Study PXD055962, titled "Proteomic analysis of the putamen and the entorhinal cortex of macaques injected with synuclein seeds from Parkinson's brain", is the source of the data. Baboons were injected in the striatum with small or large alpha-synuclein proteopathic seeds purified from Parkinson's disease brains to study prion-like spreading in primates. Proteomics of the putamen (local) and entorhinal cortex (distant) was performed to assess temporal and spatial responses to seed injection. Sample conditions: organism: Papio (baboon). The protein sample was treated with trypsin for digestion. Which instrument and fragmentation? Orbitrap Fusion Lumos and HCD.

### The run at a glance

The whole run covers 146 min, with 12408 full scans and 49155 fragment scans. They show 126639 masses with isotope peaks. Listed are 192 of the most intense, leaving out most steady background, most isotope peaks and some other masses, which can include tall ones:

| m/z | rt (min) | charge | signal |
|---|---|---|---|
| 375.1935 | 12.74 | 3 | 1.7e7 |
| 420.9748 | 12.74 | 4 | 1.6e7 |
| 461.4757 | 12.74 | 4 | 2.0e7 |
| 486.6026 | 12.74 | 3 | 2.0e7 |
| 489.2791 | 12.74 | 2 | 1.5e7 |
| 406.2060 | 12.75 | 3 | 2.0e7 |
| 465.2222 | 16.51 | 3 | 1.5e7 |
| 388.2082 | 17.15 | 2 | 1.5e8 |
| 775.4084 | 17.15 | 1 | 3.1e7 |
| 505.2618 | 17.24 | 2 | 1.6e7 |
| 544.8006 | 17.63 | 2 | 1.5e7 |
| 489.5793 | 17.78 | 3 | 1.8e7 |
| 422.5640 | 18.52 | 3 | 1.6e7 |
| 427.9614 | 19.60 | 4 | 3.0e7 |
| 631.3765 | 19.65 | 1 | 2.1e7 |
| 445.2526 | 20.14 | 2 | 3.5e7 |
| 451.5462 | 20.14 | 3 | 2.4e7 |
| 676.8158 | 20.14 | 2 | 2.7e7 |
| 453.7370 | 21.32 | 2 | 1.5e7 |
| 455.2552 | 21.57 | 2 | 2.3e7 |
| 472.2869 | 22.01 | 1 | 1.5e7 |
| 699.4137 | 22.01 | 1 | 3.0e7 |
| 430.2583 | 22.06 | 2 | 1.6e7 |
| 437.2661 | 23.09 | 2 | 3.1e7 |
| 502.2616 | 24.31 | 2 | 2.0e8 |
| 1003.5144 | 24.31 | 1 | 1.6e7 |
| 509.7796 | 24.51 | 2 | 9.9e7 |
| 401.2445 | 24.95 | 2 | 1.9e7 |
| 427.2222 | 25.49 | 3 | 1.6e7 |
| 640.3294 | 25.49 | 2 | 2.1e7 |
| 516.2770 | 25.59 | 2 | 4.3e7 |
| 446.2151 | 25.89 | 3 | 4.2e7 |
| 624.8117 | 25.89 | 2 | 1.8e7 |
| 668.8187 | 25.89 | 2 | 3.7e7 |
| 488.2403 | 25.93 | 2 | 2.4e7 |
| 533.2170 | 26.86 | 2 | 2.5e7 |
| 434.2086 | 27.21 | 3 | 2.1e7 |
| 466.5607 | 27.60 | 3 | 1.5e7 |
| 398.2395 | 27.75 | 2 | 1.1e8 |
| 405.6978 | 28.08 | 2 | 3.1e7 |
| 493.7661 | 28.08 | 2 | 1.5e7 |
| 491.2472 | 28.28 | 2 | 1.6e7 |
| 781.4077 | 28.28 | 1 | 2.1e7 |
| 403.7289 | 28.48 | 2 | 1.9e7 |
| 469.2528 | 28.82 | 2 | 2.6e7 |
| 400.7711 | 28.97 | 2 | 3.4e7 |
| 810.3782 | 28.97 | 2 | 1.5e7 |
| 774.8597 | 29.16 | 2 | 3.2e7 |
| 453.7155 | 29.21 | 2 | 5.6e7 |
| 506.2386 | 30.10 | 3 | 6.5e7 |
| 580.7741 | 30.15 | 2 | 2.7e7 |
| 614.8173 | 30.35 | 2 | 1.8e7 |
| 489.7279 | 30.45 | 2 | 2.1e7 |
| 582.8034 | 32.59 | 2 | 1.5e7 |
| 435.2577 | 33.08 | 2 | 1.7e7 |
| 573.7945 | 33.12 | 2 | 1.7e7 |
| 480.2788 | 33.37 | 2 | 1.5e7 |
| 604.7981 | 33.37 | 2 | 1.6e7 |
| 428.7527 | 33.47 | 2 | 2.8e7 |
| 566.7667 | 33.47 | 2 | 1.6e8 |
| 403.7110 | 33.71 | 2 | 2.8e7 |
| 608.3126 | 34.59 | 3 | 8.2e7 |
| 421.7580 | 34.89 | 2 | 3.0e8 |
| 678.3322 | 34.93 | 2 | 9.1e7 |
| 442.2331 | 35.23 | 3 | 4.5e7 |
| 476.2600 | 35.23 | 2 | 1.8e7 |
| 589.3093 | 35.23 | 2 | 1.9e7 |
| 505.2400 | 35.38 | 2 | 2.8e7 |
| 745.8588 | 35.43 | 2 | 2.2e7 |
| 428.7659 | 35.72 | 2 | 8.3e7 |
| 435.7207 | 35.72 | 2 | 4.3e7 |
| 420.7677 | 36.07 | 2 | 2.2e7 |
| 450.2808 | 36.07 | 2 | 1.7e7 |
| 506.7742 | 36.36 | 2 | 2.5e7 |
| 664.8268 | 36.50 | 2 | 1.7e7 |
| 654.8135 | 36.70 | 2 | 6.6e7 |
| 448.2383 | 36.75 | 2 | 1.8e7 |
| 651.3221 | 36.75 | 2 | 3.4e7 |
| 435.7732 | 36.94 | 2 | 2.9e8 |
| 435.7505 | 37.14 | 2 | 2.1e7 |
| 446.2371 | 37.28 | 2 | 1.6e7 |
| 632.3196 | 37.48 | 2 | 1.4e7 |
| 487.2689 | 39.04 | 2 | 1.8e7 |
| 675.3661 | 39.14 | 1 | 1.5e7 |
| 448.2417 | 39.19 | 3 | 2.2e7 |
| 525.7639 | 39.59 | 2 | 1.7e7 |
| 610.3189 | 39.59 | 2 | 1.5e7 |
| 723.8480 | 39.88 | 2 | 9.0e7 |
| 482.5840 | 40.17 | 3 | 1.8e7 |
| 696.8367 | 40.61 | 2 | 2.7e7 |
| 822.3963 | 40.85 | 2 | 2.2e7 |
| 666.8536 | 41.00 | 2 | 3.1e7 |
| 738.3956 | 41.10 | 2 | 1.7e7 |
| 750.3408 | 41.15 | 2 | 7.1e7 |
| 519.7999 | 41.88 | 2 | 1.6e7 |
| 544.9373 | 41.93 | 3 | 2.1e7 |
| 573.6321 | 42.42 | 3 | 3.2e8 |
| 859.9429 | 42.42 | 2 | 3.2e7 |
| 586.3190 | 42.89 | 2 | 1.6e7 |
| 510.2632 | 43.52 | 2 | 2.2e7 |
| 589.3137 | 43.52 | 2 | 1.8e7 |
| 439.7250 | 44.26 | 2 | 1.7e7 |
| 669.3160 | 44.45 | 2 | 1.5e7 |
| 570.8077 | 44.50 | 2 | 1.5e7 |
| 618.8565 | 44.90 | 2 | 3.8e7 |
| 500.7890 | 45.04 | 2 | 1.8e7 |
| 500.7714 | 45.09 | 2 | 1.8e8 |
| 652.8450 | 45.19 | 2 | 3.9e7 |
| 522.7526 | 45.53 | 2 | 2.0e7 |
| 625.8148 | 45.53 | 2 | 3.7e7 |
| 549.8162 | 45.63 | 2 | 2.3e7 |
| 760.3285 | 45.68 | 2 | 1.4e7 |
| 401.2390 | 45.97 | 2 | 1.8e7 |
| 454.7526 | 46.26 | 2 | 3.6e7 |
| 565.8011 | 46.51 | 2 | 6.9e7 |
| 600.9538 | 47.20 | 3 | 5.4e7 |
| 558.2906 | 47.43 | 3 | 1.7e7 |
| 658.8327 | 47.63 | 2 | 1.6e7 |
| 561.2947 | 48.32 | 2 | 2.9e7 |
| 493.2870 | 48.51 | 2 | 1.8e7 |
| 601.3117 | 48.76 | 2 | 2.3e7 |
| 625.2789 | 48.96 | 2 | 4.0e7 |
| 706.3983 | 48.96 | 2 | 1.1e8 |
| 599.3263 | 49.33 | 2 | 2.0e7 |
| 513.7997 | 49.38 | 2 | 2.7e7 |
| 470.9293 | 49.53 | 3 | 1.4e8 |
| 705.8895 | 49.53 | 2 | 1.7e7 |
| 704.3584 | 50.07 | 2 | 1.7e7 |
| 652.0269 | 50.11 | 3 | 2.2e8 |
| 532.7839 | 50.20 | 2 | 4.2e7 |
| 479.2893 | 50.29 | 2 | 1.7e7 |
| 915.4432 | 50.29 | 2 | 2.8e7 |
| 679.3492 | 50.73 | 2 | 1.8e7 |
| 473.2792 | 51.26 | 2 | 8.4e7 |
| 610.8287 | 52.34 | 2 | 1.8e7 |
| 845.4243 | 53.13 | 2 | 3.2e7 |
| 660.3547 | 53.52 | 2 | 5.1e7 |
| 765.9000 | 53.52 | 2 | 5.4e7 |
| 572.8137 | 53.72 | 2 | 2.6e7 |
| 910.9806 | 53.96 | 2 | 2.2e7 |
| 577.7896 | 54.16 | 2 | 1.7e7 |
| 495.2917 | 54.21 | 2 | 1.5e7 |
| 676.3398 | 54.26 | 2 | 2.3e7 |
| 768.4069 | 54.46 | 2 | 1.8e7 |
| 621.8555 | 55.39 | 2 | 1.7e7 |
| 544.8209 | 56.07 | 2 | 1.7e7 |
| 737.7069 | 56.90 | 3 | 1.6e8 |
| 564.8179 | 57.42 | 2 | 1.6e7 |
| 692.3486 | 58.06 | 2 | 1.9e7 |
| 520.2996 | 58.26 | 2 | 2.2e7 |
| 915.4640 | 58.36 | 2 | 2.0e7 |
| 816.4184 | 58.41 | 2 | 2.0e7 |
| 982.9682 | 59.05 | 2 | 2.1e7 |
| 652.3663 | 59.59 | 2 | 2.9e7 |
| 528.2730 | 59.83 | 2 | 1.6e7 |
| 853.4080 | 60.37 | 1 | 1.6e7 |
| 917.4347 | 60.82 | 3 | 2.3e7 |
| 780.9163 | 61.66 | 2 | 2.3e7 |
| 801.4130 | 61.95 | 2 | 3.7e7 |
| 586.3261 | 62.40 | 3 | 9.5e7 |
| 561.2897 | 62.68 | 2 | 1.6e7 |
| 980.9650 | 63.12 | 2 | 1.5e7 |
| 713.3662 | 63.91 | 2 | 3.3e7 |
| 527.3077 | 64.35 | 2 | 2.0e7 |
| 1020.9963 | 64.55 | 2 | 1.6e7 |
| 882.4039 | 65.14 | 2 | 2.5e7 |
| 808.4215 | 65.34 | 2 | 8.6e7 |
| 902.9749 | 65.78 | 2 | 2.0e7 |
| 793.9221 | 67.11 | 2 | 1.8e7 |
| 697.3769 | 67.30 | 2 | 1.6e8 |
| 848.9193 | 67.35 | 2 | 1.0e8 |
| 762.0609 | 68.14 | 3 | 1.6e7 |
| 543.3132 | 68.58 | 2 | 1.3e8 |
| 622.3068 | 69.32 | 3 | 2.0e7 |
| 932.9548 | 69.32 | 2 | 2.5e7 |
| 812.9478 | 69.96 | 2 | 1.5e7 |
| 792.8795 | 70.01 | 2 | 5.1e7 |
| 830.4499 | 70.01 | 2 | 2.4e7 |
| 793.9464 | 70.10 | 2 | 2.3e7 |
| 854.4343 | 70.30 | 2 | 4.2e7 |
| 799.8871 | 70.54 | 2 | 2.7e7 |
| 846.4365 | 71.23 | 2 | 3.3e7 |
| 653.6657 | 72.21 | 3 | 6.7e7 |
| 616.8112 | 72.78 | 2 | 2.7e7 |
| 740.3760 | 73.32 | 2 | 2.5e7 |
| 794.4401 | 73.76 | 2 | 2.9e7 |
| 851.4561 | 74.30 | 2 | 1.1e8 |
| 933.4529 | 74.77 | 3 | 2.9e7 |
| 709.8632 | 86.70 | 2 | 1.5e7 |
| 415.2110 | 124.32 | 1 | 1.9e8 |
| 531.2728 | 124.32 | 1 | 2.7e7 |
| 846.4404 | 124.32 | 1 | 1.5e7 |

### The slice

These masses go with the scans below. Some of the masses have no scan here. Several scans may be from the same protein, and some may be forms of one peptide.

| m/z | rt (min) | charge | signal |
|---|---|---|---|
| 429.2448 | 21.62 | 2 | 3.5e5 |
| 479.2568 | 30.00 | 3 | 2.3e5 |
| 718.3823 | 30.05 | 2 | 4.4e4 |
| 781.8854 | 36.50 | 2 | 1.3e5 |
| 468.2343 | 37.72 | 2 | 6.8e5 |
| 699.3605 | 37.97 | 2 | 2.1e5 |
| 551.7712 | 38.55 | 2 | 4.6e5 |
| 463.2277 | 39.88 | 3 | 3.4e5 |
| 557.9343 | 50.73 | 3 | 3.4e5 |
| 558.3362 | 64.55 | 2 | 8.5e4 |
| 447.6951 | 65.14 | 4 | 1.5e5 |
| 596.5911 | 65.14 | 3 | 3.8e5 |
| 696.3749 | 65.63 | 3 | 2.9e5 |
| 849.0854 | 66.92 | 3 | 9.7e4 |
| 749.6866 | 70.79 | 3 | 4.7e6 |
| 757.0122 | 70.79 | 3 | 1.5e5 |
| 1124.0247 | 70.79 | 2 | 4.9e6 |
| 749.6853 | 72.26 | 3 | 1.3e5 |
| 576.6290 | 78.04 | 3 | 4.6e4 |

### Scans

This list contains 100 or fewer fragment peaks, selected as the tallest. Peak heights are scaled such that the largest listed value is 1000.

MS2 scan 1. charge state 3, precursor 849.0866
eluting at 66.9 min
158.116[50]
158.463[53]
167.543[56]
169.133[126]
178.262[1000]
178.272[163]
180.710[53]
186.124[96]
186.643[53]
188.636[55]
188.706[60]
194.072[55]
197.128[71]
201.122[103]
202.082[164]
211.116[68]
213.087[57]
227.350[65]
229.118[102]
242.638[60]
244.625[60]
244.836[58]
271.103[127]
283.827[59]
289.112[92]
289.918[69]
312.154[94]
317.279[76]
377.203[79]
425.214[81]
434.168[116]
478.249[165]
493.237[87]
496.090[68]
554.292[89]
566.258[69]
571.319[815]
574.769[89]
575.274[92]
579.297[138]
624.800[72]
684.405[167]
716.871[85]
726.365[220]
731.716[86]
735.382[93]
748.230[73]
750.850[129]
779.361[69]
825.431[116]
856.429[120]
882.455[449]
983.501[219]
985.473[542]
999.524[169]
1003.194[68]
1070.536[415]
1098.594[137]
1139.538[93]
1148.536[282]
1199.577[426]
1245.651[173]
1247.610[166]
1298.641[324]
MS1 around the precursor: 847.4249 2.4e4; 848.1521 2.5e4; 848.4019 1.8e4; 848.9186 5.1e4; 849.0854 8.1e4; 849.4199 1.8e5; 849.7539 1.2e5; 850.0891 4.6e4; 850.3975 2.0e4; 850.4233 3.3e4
Assignments: 377.203 [y3]; 478.249 [y4]; 579.297 [y5]; 726.365 [y6]; 825.431 [y7]; 882.455 [y8]; 983.501 [y9]; 1070.536 [y10]; 1199.577 [y11]; 1298.641 [y12]; 856.429 [b8]; 985.473 [b9]; 493.237 [b9++]; 1148.536 [b10]; 574.769 [b10++]; 1247.610 [b11]; 566.258 [b10-NH3++]; 201.122 [VE-CO internal]; 229.118 [VE internal]; 575.274 [b10++ iso1]
Rank 1: IK[Carbamidomethyl]WGDAGAEYVVESTGVFTTTEK (possible, 50%) or [Carbamidomethyl]-IKWGDAGAEYVVESTGVFTTTEK (unlikely, 15%) or IKWGD[Carbamidomethyl]AGAEYVVESTGVFTTTEK (unlikely, 5%)
These differ only in where the modification sits.
Protein: Glyceraldehyde-3-phosphate dehydrogenase (A0A096NGN6, Papio anubis), if the peptide is right

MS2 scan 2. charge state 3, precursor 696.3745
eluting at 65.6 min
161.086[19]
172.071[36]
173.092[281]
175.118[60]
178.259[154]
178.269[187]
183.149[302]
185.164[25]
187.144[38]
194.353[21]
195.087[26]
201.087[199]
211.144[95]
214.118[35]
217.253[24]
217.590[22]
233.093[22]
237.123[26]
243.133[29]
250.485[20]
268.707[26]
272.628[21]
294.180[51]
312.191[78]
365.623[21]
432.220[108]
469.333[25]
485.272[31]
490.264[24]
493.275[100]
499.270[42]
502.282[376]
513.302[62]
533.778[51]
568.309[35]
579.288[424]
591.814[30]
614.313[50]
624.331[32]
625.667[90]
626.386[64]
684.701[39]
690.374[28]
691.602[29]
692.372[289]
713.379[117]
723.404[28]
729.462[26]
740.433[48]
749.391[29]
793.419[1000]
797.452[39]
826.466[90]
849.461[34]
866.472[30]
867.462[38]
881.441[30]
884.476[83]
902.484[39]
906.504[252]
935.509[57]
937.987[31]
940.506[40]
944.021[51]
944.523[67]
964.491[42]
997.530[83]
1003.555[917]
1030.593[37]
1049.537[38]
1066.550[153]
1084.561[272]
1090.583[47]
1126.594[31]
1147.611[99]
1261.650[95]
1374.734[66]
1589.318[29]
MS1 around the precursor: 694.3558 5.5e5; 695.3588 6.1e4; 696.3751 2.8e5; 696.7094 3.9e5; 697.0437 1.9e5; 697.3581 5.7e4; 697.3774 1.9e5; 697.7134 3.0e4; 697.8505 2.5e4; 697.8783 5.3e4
Assignments: 175.118 [y1]; 432.220 [y3]; 579.288 [y4]; 692.372 [y5]; 793.419 [y6]; 906.504 [y7]; 1003.555 [y8]; 502.282 [y8++]; 1090.583 [y9]; 1147.611 [y10]; 1261.650 [y11]; 1374.734 [y12]; 944.021 [y17++]; 201.087 [b2]; 614.313 [b6]; 713.379 [b7]; 826.466 [b8]; 940.506 [b9]; 997.530 [b10]; 499.270 [b10++]; 1084.561 [b11]; 493.275 [y8-H2O++]; 935.509 [y17-NH3++]; 490.264 [b10-H2O++]; 1066.550 [b11-H2O]; 533.778 [b11-H2O++]; 173.092 [a2]; 690.374 [p-H2O+++]; 172.071 [NG internal]; 183.149 [PI-CO internal]; 211.144 [PI internal]; 294.180 [PIT-H2O internal]; 312.191 [PIT internal]; 944.523 [y17++ iso1]
Rank 1: AEN[Deamidated]GKLVINGSPITIFQER (probable, 95%)
Protein: Glyceraldehyde-3-phosphate dehydrogenase (A0A096NGN6, Papio anubis)

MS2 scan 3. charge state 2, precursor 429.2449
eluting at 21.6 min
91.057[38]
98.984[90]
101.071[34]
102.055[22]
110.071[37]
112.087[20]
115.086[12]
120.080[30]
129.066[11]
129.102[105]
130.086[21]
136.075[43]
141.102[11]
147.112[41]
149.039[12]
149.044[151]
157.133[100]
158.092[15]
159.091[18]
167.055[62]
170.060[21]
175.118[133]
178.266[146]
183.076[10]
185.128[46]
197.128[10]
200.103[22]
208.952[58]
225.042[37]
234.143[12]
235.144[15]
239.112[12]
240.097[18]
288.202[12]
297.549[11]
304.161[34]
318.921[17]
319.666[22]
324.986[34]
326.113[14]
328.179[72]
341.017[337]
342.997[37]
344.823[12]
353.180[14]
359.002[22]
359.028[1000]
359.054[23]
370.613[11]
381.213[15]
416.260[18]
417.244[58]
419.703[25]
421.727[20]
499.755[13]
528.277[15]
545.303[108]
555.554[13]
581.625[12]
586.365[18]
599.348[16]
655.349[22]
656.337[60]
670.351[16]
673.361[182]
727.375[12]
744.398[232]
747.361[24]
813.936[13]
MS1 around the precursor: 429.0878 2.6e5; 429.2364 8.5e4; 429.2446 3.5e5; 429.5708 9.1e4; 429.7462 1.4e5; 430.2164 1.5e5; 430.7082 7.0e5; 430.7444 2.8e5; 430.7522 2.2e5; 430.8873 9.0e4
Assignments: 175.118 [y1]; 304.161 [y2]; 417.244 [y3]; 545.303 [y4]; 673.361 [y5]; 744.398 [y6]; 185.128 [b2]; 158.092 [y1-NH3]; 528.277 [y4-NH3]; 655.349 [y5-H2O]; 656.337 [y5-NH3]; 328.179 [y5-H2O++]; 727.375 [y6-NH3]; 157.133 [a2]; 101.071 [Q immonium]; 102.055 [E immonium]; 112.087 [R-NH3 immonium]
Rank 1: IAQQLER (likely, 80%) or LAQQLER (unlikely, 20%)
The I/L forms fit the peaks equally well.
Protein: Charged multivesicular body protein 6 (CHMP6, A0A096NTD0, Papio anubis)

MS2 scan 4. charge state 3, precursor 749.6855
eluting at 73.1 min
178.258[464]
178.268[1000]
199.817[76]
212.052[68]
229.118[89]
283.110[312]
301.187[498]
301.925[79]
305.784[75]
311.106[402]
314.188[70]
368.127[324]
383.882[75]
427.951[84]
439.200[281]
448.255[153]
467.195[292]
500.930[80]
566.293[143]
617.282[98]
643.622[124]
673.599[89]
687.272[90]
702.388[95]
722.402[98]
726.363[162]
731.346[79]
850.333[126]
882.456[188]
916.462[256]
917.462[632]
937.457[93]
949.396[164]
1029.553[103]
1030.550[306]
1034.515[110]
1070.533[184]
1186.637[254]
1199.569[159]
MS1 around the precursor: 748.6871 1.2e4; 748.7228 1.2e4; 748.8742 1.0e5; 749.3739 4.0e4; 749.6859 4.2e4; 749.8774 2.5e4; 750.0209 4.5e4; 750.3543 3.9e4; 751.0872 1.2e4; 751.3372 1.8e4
Assignments: 726.363 [y6]; 882.456 [y8]; 1070.533 [y10]; 1199.569 [y11]; 687.272 [b7]; 850.333 [b8]; 949.396 [b9]
Rank 1: WGDAGAEYVVESTGVFTTTEK (probable, 90%)
Protein: Glyceraldehyde-3-phosphate dehydrogenase (A0A096NGN6, Papio anubis)
Probably co-isolated: M[Oxidation]YGVLPWNAFPGK, 2+, precursor 748.37. Ions: 301.187 [y3]; 311.106 [b2]; 368.127 [b3]; 448.255 [y4]; 467.195 [b4]; 916.462 [y8]; 1029.553 [y9]

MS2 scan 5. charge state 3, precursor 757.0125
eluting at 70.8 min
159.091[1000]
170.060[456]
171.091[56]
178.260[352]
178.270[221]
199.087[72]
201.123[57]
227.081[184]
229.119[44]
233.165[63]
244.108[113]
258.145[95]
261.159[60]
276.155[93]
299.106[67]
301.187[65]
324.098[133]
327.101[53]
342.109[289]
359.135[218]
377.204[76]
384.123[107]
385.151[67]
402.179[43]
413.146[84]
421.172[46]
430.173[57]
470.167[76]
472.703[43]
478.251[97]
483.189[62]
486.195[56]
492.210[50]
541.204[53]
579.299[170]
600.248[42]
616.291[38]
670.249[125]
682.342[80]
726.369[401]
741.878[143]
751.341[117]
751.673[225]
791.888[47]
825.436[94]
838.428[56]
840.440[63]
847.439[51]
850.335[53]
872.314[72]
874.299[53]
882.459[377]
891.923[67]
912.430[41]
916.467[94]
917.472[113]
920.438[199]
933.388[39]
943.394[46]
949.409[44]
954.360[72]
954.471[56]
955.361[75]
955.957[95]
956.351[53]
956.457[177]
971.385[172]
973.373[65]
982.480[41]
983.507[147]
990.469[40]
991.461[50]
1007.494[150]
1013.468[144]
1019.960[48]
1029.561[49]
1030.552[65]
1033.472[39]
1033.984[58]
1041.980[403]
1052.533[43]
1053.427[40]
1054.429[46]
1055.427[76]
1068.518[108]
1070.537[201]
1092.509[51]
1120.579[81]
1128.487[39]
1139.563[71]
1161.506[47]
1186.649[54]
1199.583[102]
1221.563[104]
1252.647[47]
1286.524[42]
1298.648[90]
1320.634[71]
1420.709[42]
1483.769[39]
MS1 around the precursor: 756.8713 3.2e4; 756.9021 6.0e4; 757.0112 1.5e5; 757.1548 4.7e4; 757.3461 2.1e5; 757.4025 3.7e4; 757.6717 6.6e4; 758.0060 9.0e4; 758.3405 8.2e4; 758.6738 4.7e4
Against scan 4, the neutral mass is about 21.98 Da heavier. Recurring here: that scan's b8, b9, y6, y8 and y10. Shifted by that mass: that scan's y11 to 1221.563.
Assignments: 276.155 [y2]; 377.204 [y3]; 478.251 [y4]; 579.299 [y5]; 726.369 [y6]; 825.436 [y7]; 882.459 [y8]; 983.507 [y9]; 1070.537 [y10]; 1221.563 [y11]; 1320.634 [y12]; 791.888 [y14++]; 891.923 [y16++]; 920.438 [y17++]; 955.957 [y18++]; 1013.468 [y19++]; 1041.980 [y20++]; 244.108 [b2]; 359.135 [b3]; 430.173 [b4]; 850.335 [b8]; 949.409 [b9]; 1286.524 [b12]; 258.145 [y2-H2O]; 1052.533 [y10-H2O]; 1033.472 [y20-NH3++]; 402.179 [a4]; 751.341 [p-NH3+++]; 421.172 [GAEY internal]; 159.091 [W immonium]; 751.673 [p-NH3+++ iso1]; 956.457 [y18++ iso1]
Rank 1: WGDAGAEYVVESTGVFTTTEK + a sodium ion in place of a proton (+21.982 Da) (site open) (probable, 90%)
Protein: Glyceraldehyde-3-phosphate dehydrogenase (A0A096NGN6, Papio anubis)

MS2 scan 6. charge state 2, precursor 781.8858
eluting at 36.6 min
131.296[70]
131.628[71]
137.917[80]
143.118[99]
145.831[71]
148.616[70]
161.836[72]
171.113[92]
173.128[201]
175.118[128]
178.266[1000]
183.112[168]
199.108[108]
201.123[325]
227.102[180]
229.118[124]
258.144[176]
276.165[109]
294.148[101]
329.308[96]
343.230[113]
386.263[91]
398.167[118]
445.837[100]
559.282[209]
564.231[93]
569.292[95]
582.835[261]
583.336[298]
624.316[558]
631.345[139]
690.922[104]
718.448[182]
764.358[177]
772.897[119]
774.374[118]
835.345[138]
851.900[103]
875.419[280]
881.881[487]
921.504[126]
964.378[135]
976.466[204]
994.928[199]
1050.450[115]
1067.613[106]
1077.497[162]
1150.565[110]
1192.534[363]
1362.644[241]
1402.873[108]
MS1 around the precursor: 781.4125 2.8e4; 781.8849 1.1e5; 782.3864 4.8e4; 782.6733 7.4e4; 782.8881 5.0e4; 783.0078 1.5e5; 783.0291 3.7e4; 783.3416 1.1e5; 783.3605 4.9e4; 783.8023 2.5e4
Assignments: 175.118 [y1]; 559.282 [y5]; 774.374 [y7]; 875.419 [y8]; 976.466 [y9]; 1192.534 [y11]; 1362.644 [y13]; 201.123 [b2]; 258.144 [b3]; 183.112 [b2-H2O]; 569.292 [b6-H2O]; 173.128 [a2]
Rank 1: SIGLDTTTSQPAESR (confident, 99%)
Protein: Raftlin family member 2 (RFTN2, A0A096NDB5, Papio anubis)

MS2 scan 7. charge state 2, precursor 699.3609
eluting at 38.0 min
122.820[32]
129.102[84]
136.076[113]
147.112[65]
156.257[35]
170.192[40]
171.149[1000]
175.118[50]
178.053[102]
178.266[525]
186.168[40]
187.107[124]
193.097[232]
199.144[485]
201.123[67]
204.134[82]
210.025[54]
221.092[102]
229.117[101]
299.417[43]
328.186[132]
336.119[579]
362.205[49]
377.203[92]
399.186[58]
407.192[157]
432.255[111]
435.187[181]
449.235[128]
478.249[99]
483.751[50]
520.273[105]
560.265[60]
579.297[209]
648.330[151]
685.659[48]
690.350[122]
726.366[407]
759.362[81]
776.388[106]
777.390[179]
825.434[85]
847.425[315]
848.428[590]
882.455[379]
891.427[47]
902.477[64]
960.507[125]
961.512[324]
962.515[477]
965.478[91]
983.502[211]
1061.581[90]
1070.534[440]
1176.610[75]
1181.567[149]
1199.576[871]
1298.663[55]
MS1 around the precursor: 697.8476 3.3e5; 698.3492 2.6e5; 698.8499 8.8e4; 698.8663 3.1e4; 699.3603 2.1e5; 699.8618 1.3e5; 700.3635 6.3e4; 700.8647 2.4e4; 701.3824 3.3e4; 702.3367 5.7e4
Compared with scan 4, this peptide measures about 849.33 Da lighter. Recurring here: that scan's y6, y8, y10 and y11.
Assignments: 147.112 [y1]; 377.203 [y3]; 478.249 [y4]; 579.297 [y5]; 726.366 [y6]; 825.434 [y7]; 882.455 [y8]; 983.502 [y9]; 1070.534 [y10]; 1199.576 [y11]; 199.144 [b2]; 328.186 [b3]; 129.102 [y1-H2O]; 1181.567 [y11-H2O]; 171.149 [a2]; 690.350 [p-H2O++]; 201.123 [VE-CO internal]; 229.117 [VE internal]
Rank 1: VVESTGVFTTTEK (confident, 99%)
Protein: Glyceraldehyde-3-phosphate dehydrogenase (A0A096NGN6, Papio anubis)

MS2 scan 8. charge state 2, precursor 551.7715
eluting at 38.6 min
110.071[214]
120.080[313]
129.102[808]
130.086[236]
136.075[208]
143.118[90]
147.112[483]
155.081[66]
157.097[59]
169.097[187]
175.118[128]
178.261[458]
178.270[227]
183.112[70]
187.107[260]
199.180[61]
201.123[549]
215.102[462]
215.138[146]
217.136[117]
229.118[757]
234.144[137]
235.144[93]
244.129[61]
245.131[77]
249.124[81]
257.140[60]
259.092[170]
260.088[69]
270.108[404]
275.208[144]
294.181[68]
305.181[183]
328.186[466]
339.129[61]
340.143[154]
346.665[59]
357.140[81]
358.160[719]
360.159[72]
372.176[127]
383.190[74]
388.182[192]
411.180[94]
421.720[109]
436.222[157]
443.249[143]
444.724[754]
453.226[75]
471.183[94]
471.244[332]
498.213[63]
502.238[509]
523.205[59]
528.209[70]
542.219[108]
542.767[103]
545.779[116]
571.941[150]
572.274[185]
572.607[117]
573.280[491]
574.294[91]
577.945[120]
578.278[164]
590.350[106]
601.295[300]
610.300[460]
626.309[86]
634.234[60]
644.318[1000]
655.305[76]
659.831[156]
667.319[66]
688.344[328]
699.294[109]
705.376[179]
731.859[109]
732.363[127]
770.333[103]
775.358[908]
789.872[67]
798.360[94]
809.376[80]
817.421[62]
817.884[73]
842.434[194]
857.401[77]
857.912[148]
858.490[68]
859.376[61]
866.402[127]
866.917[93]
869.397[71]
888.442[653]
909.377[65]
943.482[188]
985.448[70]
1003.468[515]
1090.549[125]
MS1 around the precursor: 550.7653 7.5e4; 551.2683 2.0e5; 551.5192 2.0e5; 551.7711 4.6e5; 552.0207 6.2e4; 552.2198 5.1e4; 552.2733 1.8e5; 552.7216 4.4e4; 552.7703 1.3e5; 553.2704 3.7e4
Assignments: 147.112 [y1]; 234.144 [y2]; 305.181 [y3]; 436.222 [y4]; 573.280 [y5]; 644.318 [y6]; 775.358 [y7]; 388.182 [y7++]; 888.442 [y8]; 444.724 [y8++]; 1003.468 [y9]; 502.238 [y9++]; 215.102 [b2]; 328.186 [b3]; 667.319 [b6]; 798.360 [b7]; 869.397 [b8]; 129.102 [y1-H2O]; 130.086 [y1-NH3]; 626.309 [y6-H2O]; 985.448 [y9-H2O]; 187.107 [a2]; 542.767 [p-H2O++]; 340.143 [MAH internal]; 360.159 [DLM internal]; 411.180 [AHMA internal]; 453.226 [LMAH internal]; 471.183 [MAHM internal]; 110.071 [H immonium]
Rank 1: VDLMAHMASK (confident, 99%)
Protein: Glyceraldehyde-3-phosphate dehydrogenase (A0A096NGN6, Papio anubis)

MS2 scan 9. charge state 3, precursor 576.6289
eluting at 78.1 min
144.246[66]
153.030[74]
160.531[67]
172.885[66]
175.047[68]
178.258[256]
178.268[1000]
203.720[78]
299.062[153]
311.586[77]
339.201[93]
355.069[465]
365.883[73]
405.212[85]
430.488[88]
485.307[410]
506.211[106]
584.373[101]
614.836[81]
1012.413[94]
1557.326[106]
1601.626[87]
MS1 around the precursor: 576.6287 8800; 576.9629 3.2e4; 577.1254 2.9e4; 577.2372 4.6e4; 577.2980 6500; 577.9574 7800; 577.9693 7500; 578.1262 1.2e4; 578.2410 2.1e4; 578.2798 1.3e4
Assignments: -
Rank 1: no confident match

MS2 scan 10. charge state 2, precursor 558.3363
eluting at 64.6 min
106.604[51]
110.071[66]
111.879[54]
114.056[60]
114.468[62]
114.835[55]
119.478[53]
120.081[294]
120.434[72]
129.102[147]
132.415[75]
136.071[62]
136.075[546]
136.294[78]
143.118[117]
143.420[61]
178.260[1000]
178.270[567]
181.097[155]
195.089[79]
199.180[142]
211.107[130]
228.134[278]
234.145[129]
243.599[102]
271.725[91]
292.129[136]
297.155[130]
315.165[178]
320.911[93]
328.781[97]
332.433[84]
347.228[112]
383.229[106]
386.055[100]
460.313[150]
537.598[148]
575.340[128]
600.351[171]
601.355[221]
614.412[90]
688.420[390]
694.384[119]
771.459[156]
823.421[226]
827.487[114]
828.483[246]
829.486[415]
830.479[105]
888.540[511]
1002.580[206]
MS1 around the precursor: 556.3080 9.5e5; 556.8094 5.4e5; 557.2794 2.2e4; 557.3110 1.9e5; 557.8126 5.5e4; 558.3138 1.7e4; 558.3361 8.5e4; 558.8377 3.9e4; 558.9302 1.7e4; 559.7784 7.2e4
Assignments: 347.228 [y3]; 460.313 [y4]; 575.340 [y5]; 688.420 [y6]; 888.540 [y8]; 1002.580 [y9]; 228.134 [b2]; 315.165 [b3]; 129.102 [y1-H2O]; 211.107 [b2-NH3]; 297.155 [b3-H2O]
Rank 1: INSILDIVTK (confident, 99%)
Protein: Raftlin family member 2 (RFTN2, A0A096NDB5, Papio anubis)

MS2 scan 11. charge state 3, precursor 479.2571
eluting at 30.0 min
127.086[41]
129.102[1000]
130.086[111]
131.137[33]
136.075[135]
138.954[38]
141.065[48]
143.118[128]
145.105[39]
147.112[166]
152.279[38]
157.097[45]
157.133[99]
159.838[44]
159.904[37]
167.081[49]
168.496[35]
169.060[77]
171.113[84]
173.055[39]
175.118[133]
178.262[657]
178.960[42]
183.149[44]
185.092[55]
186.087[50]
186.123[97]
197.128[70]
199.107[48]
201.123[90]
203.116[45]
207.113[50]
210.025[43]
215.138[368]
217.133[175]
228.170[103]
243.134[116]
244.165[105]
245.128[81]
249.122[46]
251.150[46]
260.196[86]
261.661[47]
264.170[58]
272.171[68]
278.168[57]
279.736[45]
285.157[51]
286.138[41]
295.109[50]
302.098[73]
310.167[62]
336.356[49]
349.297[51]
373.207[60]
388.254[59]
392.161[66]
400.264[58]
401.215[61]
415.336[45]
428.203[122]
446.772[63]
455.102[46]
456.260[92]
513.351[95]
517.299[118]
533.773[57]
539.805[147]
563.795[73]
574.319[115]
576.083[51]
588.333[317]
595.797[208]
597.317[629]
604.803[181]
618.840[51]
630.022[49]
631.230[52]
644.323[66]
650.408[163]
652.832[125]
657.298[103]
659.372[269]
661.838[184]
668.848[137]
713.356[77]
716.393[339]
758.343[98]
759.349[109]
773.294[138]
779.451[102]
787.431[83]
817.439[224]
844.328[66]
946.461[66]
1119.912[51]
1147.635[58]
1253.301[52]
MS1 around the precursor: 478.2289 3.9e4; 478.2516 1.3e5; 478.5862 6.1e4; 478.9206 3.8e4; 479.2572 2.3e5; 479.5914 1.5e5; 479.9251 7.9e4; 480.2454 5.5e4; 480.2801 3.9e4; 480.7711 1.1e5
Assignments: 147.112 [y1]; 260.196 [y2]; 388.254 [y3]; 517.299 [y4]; 588.333 [y5]; 659.372 [y6]; 716.393 [y7]; 817.439 [y8]; 604.803 [y11++]; 668.848 [y12++]; 228.170 [b2]; 310.167 [b5++]; 129.102 [y1-H2O]; 130.086 [y1-NH3]; 946.461 [y9-H2O]; 595.797 [y11-H2O++]; 392.161 [PFM[Oxidation] internal]
Rank 1: VKPFM[Oxidation]TGAAEQIK (confident, 99%)
Protein: Translationally-controlled tumor protein (TPT1, A0A2I3MAA1, Papio anubis)

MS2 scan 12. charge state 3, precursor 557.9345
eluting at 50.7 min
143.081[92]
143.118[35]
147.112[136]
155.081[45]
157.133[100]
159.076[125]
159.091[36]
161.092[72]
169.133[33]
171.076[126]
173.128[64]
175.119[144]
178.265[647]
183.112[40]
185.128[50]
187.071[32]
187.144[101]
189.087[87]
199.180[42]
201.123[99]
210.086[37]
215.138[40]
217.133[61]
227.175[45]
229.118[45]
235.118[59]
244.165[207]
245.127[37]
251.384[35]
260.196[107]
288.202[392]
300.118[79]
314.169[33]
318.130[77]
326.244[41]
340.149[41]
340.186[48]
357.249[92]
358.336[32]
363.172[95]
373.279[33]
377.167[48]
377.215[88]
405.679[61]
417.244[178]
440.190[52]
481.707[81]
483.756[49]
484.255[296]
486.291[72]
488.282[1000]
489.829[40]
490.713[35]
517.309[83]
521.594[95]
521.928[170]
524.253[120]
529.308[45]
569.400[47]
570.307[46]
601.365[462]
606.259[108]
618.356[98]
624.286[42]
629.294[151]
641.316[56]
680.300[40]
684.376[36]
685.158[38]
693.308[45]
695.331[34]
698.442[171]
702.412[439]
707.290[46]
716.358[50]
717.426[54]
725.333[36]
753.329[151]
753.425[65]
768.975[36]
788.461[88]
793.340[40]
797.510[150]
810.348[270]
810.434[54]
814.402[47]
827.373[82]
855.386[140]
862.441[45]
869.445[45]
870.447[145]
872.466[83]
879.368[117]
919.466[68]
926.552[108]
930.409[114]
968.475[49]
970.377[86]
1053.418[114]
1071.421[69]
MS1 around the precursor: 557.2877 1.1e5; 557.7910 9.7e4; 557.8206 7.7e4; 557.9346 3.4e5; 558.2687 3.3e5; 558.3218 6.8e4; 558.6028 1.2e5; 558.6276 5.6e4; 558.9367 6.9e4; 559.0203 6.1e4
Assignments: 175.119 [y1]; 288.202 [y2]; 417.244 [y3]; 488.282 [y4]; 601.365 [y5]; 702.412 [y6]; 862.441 [y7]; 919.466 [y8]; 187.071 [b2]; 606.259 [b7]; 753.329 [b8]; 377.167 [b8++]; 810.348 [b9]; 405.679 [b9++]; 970.377 [b10]; 1071.421 [b11]; 1053.418 [b11-H2O]; 159.076 [a2]; 725.333 [a8]; 314.169 [LAE internal]
Rank 1: DAPHAGGFGC[Carbamidomethyl]TLAELR (confident, 99%)
Protein: P-type Ca(2+) transporter (ATP2B3, A0A2I3N4F5, Papio anubis)

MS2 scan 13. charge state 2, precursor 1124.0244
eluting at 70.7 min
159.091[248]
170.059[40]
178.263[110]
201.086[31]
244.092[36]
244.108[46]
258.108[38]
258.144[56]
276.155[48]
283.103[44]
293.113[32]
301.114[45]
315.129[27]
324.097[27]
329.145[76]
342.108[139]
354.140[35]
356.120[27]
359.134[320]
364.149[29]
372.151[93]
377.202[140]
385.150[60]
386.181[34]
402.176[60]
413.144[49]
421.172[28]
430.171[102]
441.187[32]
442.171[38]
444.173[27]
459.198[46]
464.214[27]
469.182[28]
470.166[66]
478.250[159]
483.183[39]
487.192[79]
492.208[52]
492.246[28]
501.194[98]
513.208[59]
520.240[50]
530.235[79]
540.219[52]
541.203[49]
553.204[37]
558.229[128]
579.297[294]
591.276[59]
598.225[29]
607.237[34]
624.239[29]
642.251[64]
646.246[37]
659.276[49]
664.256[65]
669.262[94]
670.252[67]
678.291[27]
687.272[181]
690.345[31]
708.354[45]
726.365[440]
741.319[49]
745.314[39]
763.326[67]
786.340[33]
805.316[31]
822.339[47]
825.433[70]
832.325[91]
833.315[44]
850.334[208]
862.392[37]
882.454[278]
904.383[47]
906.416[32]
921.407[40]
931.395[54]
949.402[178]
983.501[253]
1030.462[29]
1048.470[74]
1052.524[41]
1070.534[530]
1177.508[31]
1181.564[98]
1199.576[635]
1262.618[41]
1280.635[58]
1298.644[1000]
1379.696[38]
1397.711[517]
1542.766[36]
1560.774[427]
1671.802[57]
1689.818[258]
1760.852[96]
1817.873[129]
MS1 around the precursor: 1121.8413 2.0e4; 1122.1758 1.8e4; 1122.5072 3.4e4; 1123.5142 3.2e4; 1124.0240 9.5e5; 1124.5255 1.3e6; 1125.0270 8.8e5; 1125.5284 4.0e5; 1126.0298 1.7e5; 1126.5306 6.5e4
The same neutral mass as scan 4, at another charge, but 2 min earlier. Shared peaks include scan 4's b7, b8, b9, y6, y8, y10 and y11.
Assignments: 276.155 [y2]; 377.202 [y3]; 478.250 [y4]; 579.297 [y5]; 726.365 [y6]; 825.433 [y7]; 882.454 [y8]; 983.501 [y9]; 1070.534 [y10]; 1199.576 [y11]; 1298.644 [y12]; 1397.711 [y13]; 1560.774 [y14]; 1689.818 [y15]; 1760.852 [y16]; 1817.873 [y17]; 244.108 [b2]; 359.134 [b3]; 430.171 [b4]; 487.192 [b5]; 558.229 [b6]; 687.272 [b7]; 850.334 [b8]; 949.402 [b9]; 1048.470 [b10]; 1177.508 [b11]; 258.144 [y2-H2O]; 708.354 [y6-H2O]; 1052.524 [y10-H2O]; 1181.564 [y11-H2O]; 1280.635 [y12-H2O]; 1379.696 [y13-H2O]; 1542.766 [y14-H2O]; 1671.802 [y15-H2O]; 469.182 [b5-H2O]; 540.219 [b6-H2O]; 669.262 [b7-H2O]; 832.325 [b8-H2O]; 931.395 [b9-H2O]; 1030.462 [b10-H2O]; 402.176 [a4]; 459.198 [a5]; 530.235 [a6]; 659.276 [a7]; 822.339 [a8]; 921.407 [a9]; 201.086 [AE internal]; 244.092 [GDA internal]; 258.108 [GAE internal]; 293.113 [EY internal]; 301.114 [GDAG internal]; 315.129 [DAGA internal]; 329.145 [AGAE internal]; 364.149 [AEY internal]; 421.172 [GAEY internal]; 159.091 [W immonium]
Rank 1: WGDAGAEYVVESTGVFTTTEK (confident, 99%)
Protein: Glyceraldehyde-3-phosphate dehydrogenase (A0A096NGN6, Papio anubis)

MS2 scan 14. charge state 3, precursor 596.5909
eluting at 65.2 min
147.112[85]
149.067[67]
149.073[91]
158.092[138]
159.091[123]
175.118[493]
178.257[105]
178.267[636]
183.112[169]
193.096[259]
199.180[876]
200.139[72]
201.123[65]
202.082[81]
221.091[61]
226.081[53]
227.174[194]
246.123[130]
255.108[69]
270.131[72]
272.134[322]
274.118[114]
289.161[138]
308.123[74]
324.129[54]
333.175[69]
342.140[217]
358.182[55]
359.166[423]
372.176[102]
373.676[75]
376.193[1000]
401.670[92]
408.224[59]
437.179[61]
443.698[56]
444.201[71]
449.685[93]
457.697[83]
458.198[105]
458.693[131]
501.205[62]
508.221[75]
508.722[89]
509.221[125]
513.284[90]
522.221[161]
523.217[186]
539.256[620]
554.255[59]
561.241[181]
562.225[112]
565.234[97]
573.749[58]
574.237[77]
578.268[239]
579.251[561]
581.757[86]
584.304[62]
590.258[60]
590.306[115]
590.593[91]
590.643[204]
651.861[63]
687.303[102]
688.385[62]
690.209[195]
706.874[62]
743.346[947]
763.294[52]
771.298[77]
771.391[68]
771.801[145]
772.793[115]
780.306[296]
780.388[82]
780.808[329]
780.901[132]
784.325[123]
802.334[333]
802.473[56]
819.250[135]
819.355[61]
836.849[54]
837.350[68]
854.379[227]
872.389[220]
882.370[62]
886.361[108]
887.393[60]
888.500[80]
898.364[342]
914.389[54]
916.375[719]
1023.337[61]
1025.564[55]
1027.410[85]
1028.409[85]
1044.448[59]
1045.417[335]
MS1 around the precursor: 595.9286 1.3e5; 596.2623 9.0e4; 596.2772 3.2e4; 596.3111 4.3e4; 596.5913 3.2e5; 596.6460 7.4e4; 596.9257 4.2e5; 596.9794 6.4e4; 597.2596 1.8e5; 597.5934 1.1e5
Assignments: 175.118 [y1]; 289.161 [y2]; 376.193 [y3]; 539.256 [y4]; 270.131 [y4++]; 743.346 [y6]; 372.176 [y6++]; 872.389 [y7]; 227.174 [b2]; 802.334 [b6]; 916.375 [b7]; 1045.417 [b8]; 158.092 [y1-NH3]; 272.134 [y2-NH3]; 358.182 [y3-H2O]; 359.166 [y3-NH3]; 578.268 [y5-H2O]; 579.251 [y5-NH3]; 854.379 [y7-H2O]; 784.325 [b6-H2O]; 898.364 [b7-H2O]; 1027.410 [b8-H2O]; 199.180 [a2]; 183.112 [IS-H2O internal]; 193.096 [GY-CO internal]; 201.123 [IS internal]; 202.082 [SN internal]; 221.091 [GY internal]; 246.123 [SW-CO internal]; 274.118 [SW internal]; 308.123 [GYS internal]; 437.179 [SWY internal]; 159.091 [W immonium]; 1028.409 [b8-H2O iso1]
Rank 1: LISWYDNEFGYSNR and an aluminium ion in place of three protons (+23.958 Da), position not fixed by the fragments (probable, 90%)
Protein: Glyceraldehyde-3-phosphate dehydrogenase (A0A096NGN6, Papio anubis)

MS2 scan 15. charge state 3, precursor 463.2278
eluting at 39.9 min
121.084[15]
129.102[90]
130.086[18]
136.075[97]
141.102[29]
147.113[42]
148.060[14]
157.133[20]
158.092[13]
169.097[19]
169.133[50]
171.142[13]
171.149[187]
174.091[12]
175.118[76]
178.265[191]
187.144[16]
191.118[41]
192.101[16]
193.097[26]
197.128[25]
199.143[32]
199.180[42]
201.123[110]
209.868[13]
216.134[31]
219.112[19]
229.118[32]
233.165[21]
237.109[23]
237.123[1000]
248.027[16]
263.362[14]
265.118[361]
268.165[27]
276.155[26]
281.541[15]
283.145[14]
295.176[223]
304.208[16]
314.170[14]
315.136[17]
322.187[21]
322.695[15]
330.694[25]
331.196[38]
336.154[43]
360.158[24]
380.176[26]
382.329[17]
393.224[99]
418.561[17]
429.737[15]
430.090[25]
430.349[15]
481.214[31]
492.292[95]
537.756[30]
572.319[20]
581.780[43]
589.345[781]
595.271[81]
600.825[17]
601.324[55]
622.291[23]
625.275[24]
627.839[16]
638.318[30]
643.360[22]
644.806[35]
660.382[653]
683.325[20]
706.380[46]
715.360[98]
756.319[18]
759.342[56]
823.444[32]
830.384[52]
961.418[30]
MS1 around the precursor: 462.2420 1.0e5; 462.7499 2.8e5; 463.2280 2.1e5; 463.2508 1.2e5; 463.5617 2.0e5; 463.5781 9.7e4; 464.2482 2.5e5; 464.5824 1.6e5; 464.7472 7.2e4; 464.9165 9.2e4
Assignments: 148.060 [y1]; 276.155 [y2]; 622.291 [y5]; 759.342 [y6]; 380.176 [y6++]; 830.384 [y7]; 961.418 [y8]; 481.214 [y8++]; 537.756 [y9++]; 595.271 [y10++]; 644.806 [y11++]; 199.143 [b2]; 314.170 [b3]; 171.149 [a2]
Rank 1: VVDLMAHM[Carbamidomethyl]ASKE (unlikely, 30%) or VVDLMAH[Carbamidomethyl]MASKE (unlikely, 5%)
These differ only in where the modification sits.
Protein: Glyceraldehyde-3-phosphate dehydrogenase (A0A096NGN6, Papio anubis), if the peptide is right

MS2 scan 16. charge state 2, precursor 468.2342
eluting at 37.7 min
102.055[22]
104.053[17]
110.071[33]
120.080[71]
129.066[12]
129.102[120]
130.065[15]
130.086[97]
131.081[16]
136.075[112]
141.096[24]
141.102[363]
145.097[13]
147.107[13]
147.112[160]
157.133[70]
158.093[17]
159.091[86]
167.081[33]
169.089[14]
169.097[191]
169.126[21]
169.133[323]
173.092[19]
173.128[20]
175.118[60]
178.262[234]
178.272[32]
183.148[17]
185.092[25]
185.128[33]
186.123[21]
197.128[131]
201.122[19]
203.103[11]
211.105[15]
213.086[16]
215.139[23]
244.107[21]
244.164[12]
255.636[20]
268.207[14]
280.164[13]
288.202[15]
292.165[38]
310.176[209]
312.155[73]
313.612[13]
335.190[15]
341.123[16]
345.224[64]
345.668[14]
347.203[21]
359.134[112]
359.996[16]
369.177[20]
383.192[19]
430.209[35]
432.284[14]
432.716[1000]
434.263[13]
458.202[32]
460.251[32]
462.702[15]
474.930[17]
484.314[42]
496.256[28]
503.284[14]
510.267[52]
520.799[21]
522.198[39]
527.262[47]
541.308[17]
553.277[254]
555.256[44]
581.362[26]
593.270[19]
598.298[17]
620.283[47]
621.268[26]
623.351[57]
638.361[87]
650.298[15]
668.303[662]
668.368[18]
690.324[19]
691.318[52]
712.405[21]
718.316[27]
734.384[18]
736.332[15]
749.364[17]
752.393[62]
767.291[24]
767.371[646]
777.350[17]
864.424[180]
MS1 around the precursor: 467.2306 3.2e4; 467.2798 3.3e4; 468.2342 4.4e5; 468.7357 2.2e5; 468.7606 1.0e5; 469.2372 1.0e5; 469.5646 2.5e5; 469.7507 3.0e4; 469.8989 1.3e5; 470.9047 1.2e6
Assignments: 147.112 [y1]; 310.176 [y2]; 496.256 [y3]; 553.277 [y4]; 668.303 [y5]; 767.371 [y6]; 864.424 [y7]; 432.716 [y7++]; 169.097 [b2]; 383.192 [b4]; 129.102 [y1-H2O]; 130.086 [y1-NH3]; 292.165 [y2-H2O]; 650.298 [y5-H2O]; 749.364 [y6-H2O]; 141.102 [a2]; 169.133 [PV-CO internal]; 197.128 [PV internal]; 244.107 [GW internal]; 312.155 [PVD internal]; 359.134 [DGW internal]; 369.177 [PVDG internal]; 458.202 [VDGW internal]; 522.198 [DGWY internal]; 555.256 [PVDGW internal]; 718.316 [PVDGWY internal]; 136.075 [Y immonium]; 159.091 [W immonium]
Rank 1: APVDGWYK (confident, 99%)
Protein: Protein kinase C (PRKCG, A0A0A0MVI8, Papio anubis)

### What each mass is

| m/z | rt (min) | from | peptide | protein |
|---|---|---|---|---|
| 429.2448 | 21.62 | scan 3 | IAQQLER (I or L uncertain) | CHMP6 |
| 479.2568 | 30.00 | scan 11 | VKPFM[Oxidation]TGAAEQIK | TPT1 |
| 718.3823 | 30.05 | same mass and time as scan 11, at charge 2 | VKPFM[Oxidation]TGAAEQIK | TPT1 |
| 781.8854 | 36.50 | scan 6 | SIGLDTTTSQPAESR | RFTN2 |
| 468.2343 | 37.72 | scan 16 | APVDGWYK | PRKCG |
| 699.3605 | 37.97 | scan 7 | VVESTGVFTTTEK | Glyceraldehyde-3-phosphate dehydrogenase (A0A096NGN6) |
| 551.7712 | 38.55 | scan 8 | VDLMAHMASK | Glyceraldehyde-3-phosphate dehydrogenase (A0A096NGN6) |
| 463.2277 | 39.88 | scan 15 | VVDLMAHM[Carbamidomethyl]ASKE (only a guess) | Glyceraldehyde-3-phosphate dehydrogenase (A0A096NGN6), if the peptide is right |
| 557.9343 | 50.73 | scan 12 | DAPHAGGFGC[Carbamidomethyl]TLAELR | ATP2B3 |
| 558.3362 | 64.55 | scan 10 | INSILDIVTK | RFTN2 |
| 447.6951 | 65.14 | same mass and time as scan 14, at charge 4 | LISWYDNEFGYSNR and an aluminium ion in place of three protons (+23.958 Da), position not fixed by the fragments | Glyceraldehyde-3-phosphate dehydrogenase (A0A096NGN6) |
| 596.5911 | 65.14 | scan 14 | LISWYDNEFGYSNR with an aluminium ion in place of three protons (+23.958 Da) (unlocalised) | Glyceraldehyde-3-phosphate dehydrogenase (A0A096NGN6) |
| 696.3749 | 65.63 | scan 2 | AEN[Deamidated]GKLVINGSPITIFQER | Glyceraldehyde-3-phosphate dehydrogenase (A0A096NGN6) |
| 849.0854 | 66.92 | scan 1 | IK[Carbamidomethyl]WGDAGAEYVVESTGVFTTTEK (only a guess) | Glyceraldehyde-3-phosphate dehydrogenase (A0A096NGN6), if the peptide is right |
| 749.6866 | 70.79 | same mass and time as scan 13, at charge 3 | WGDAGAEYVVESTGVFTTTEK | Glyceraldehyde-3-phosphate dehydrogenase (A0A096NGN6) |
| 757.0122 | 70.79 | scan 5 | WGDAGAEYVVESTGVFTTTEK and a sodium ion in place of a proton (+21.982 Da), position not fixed by the fragments | Glyceraldehyde-3-phosphate dehydrogenase (A0A096NGN6) |
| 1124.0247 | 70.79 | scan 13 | WGDAGAEYVVESTGVFTTTEK | Glyceraldehyde-3-phosphate dehydrogenase (A0A096NGN6) |
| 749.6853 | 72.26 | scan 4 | WGDAGAEYVVESTGVFTTTEK | Glyceraldehyde-3-phosphate dehydrogenase (A0A096NGN6) |
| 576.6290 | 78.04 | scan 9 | no label | - |

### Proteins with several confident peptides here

- Scans 2, 4, 5, 7, 8, 13 and 14: 5 peptides of Glyceraldehyde-3-phosphate dehydrogenase (A0A096NGN6, Papio anubis). These scans cover residues 62-80, 87-107, 310-323 and 325-334 of its 335 residues. Scans 1 and 15 may belong here too.
- Scans 6 and 10: 2 peptides of Raftlin family member 2 (RFTN2, A0A096NDB5, Papio anubis). These scans cover residues 56-65 and 430-444 of its 501 residues.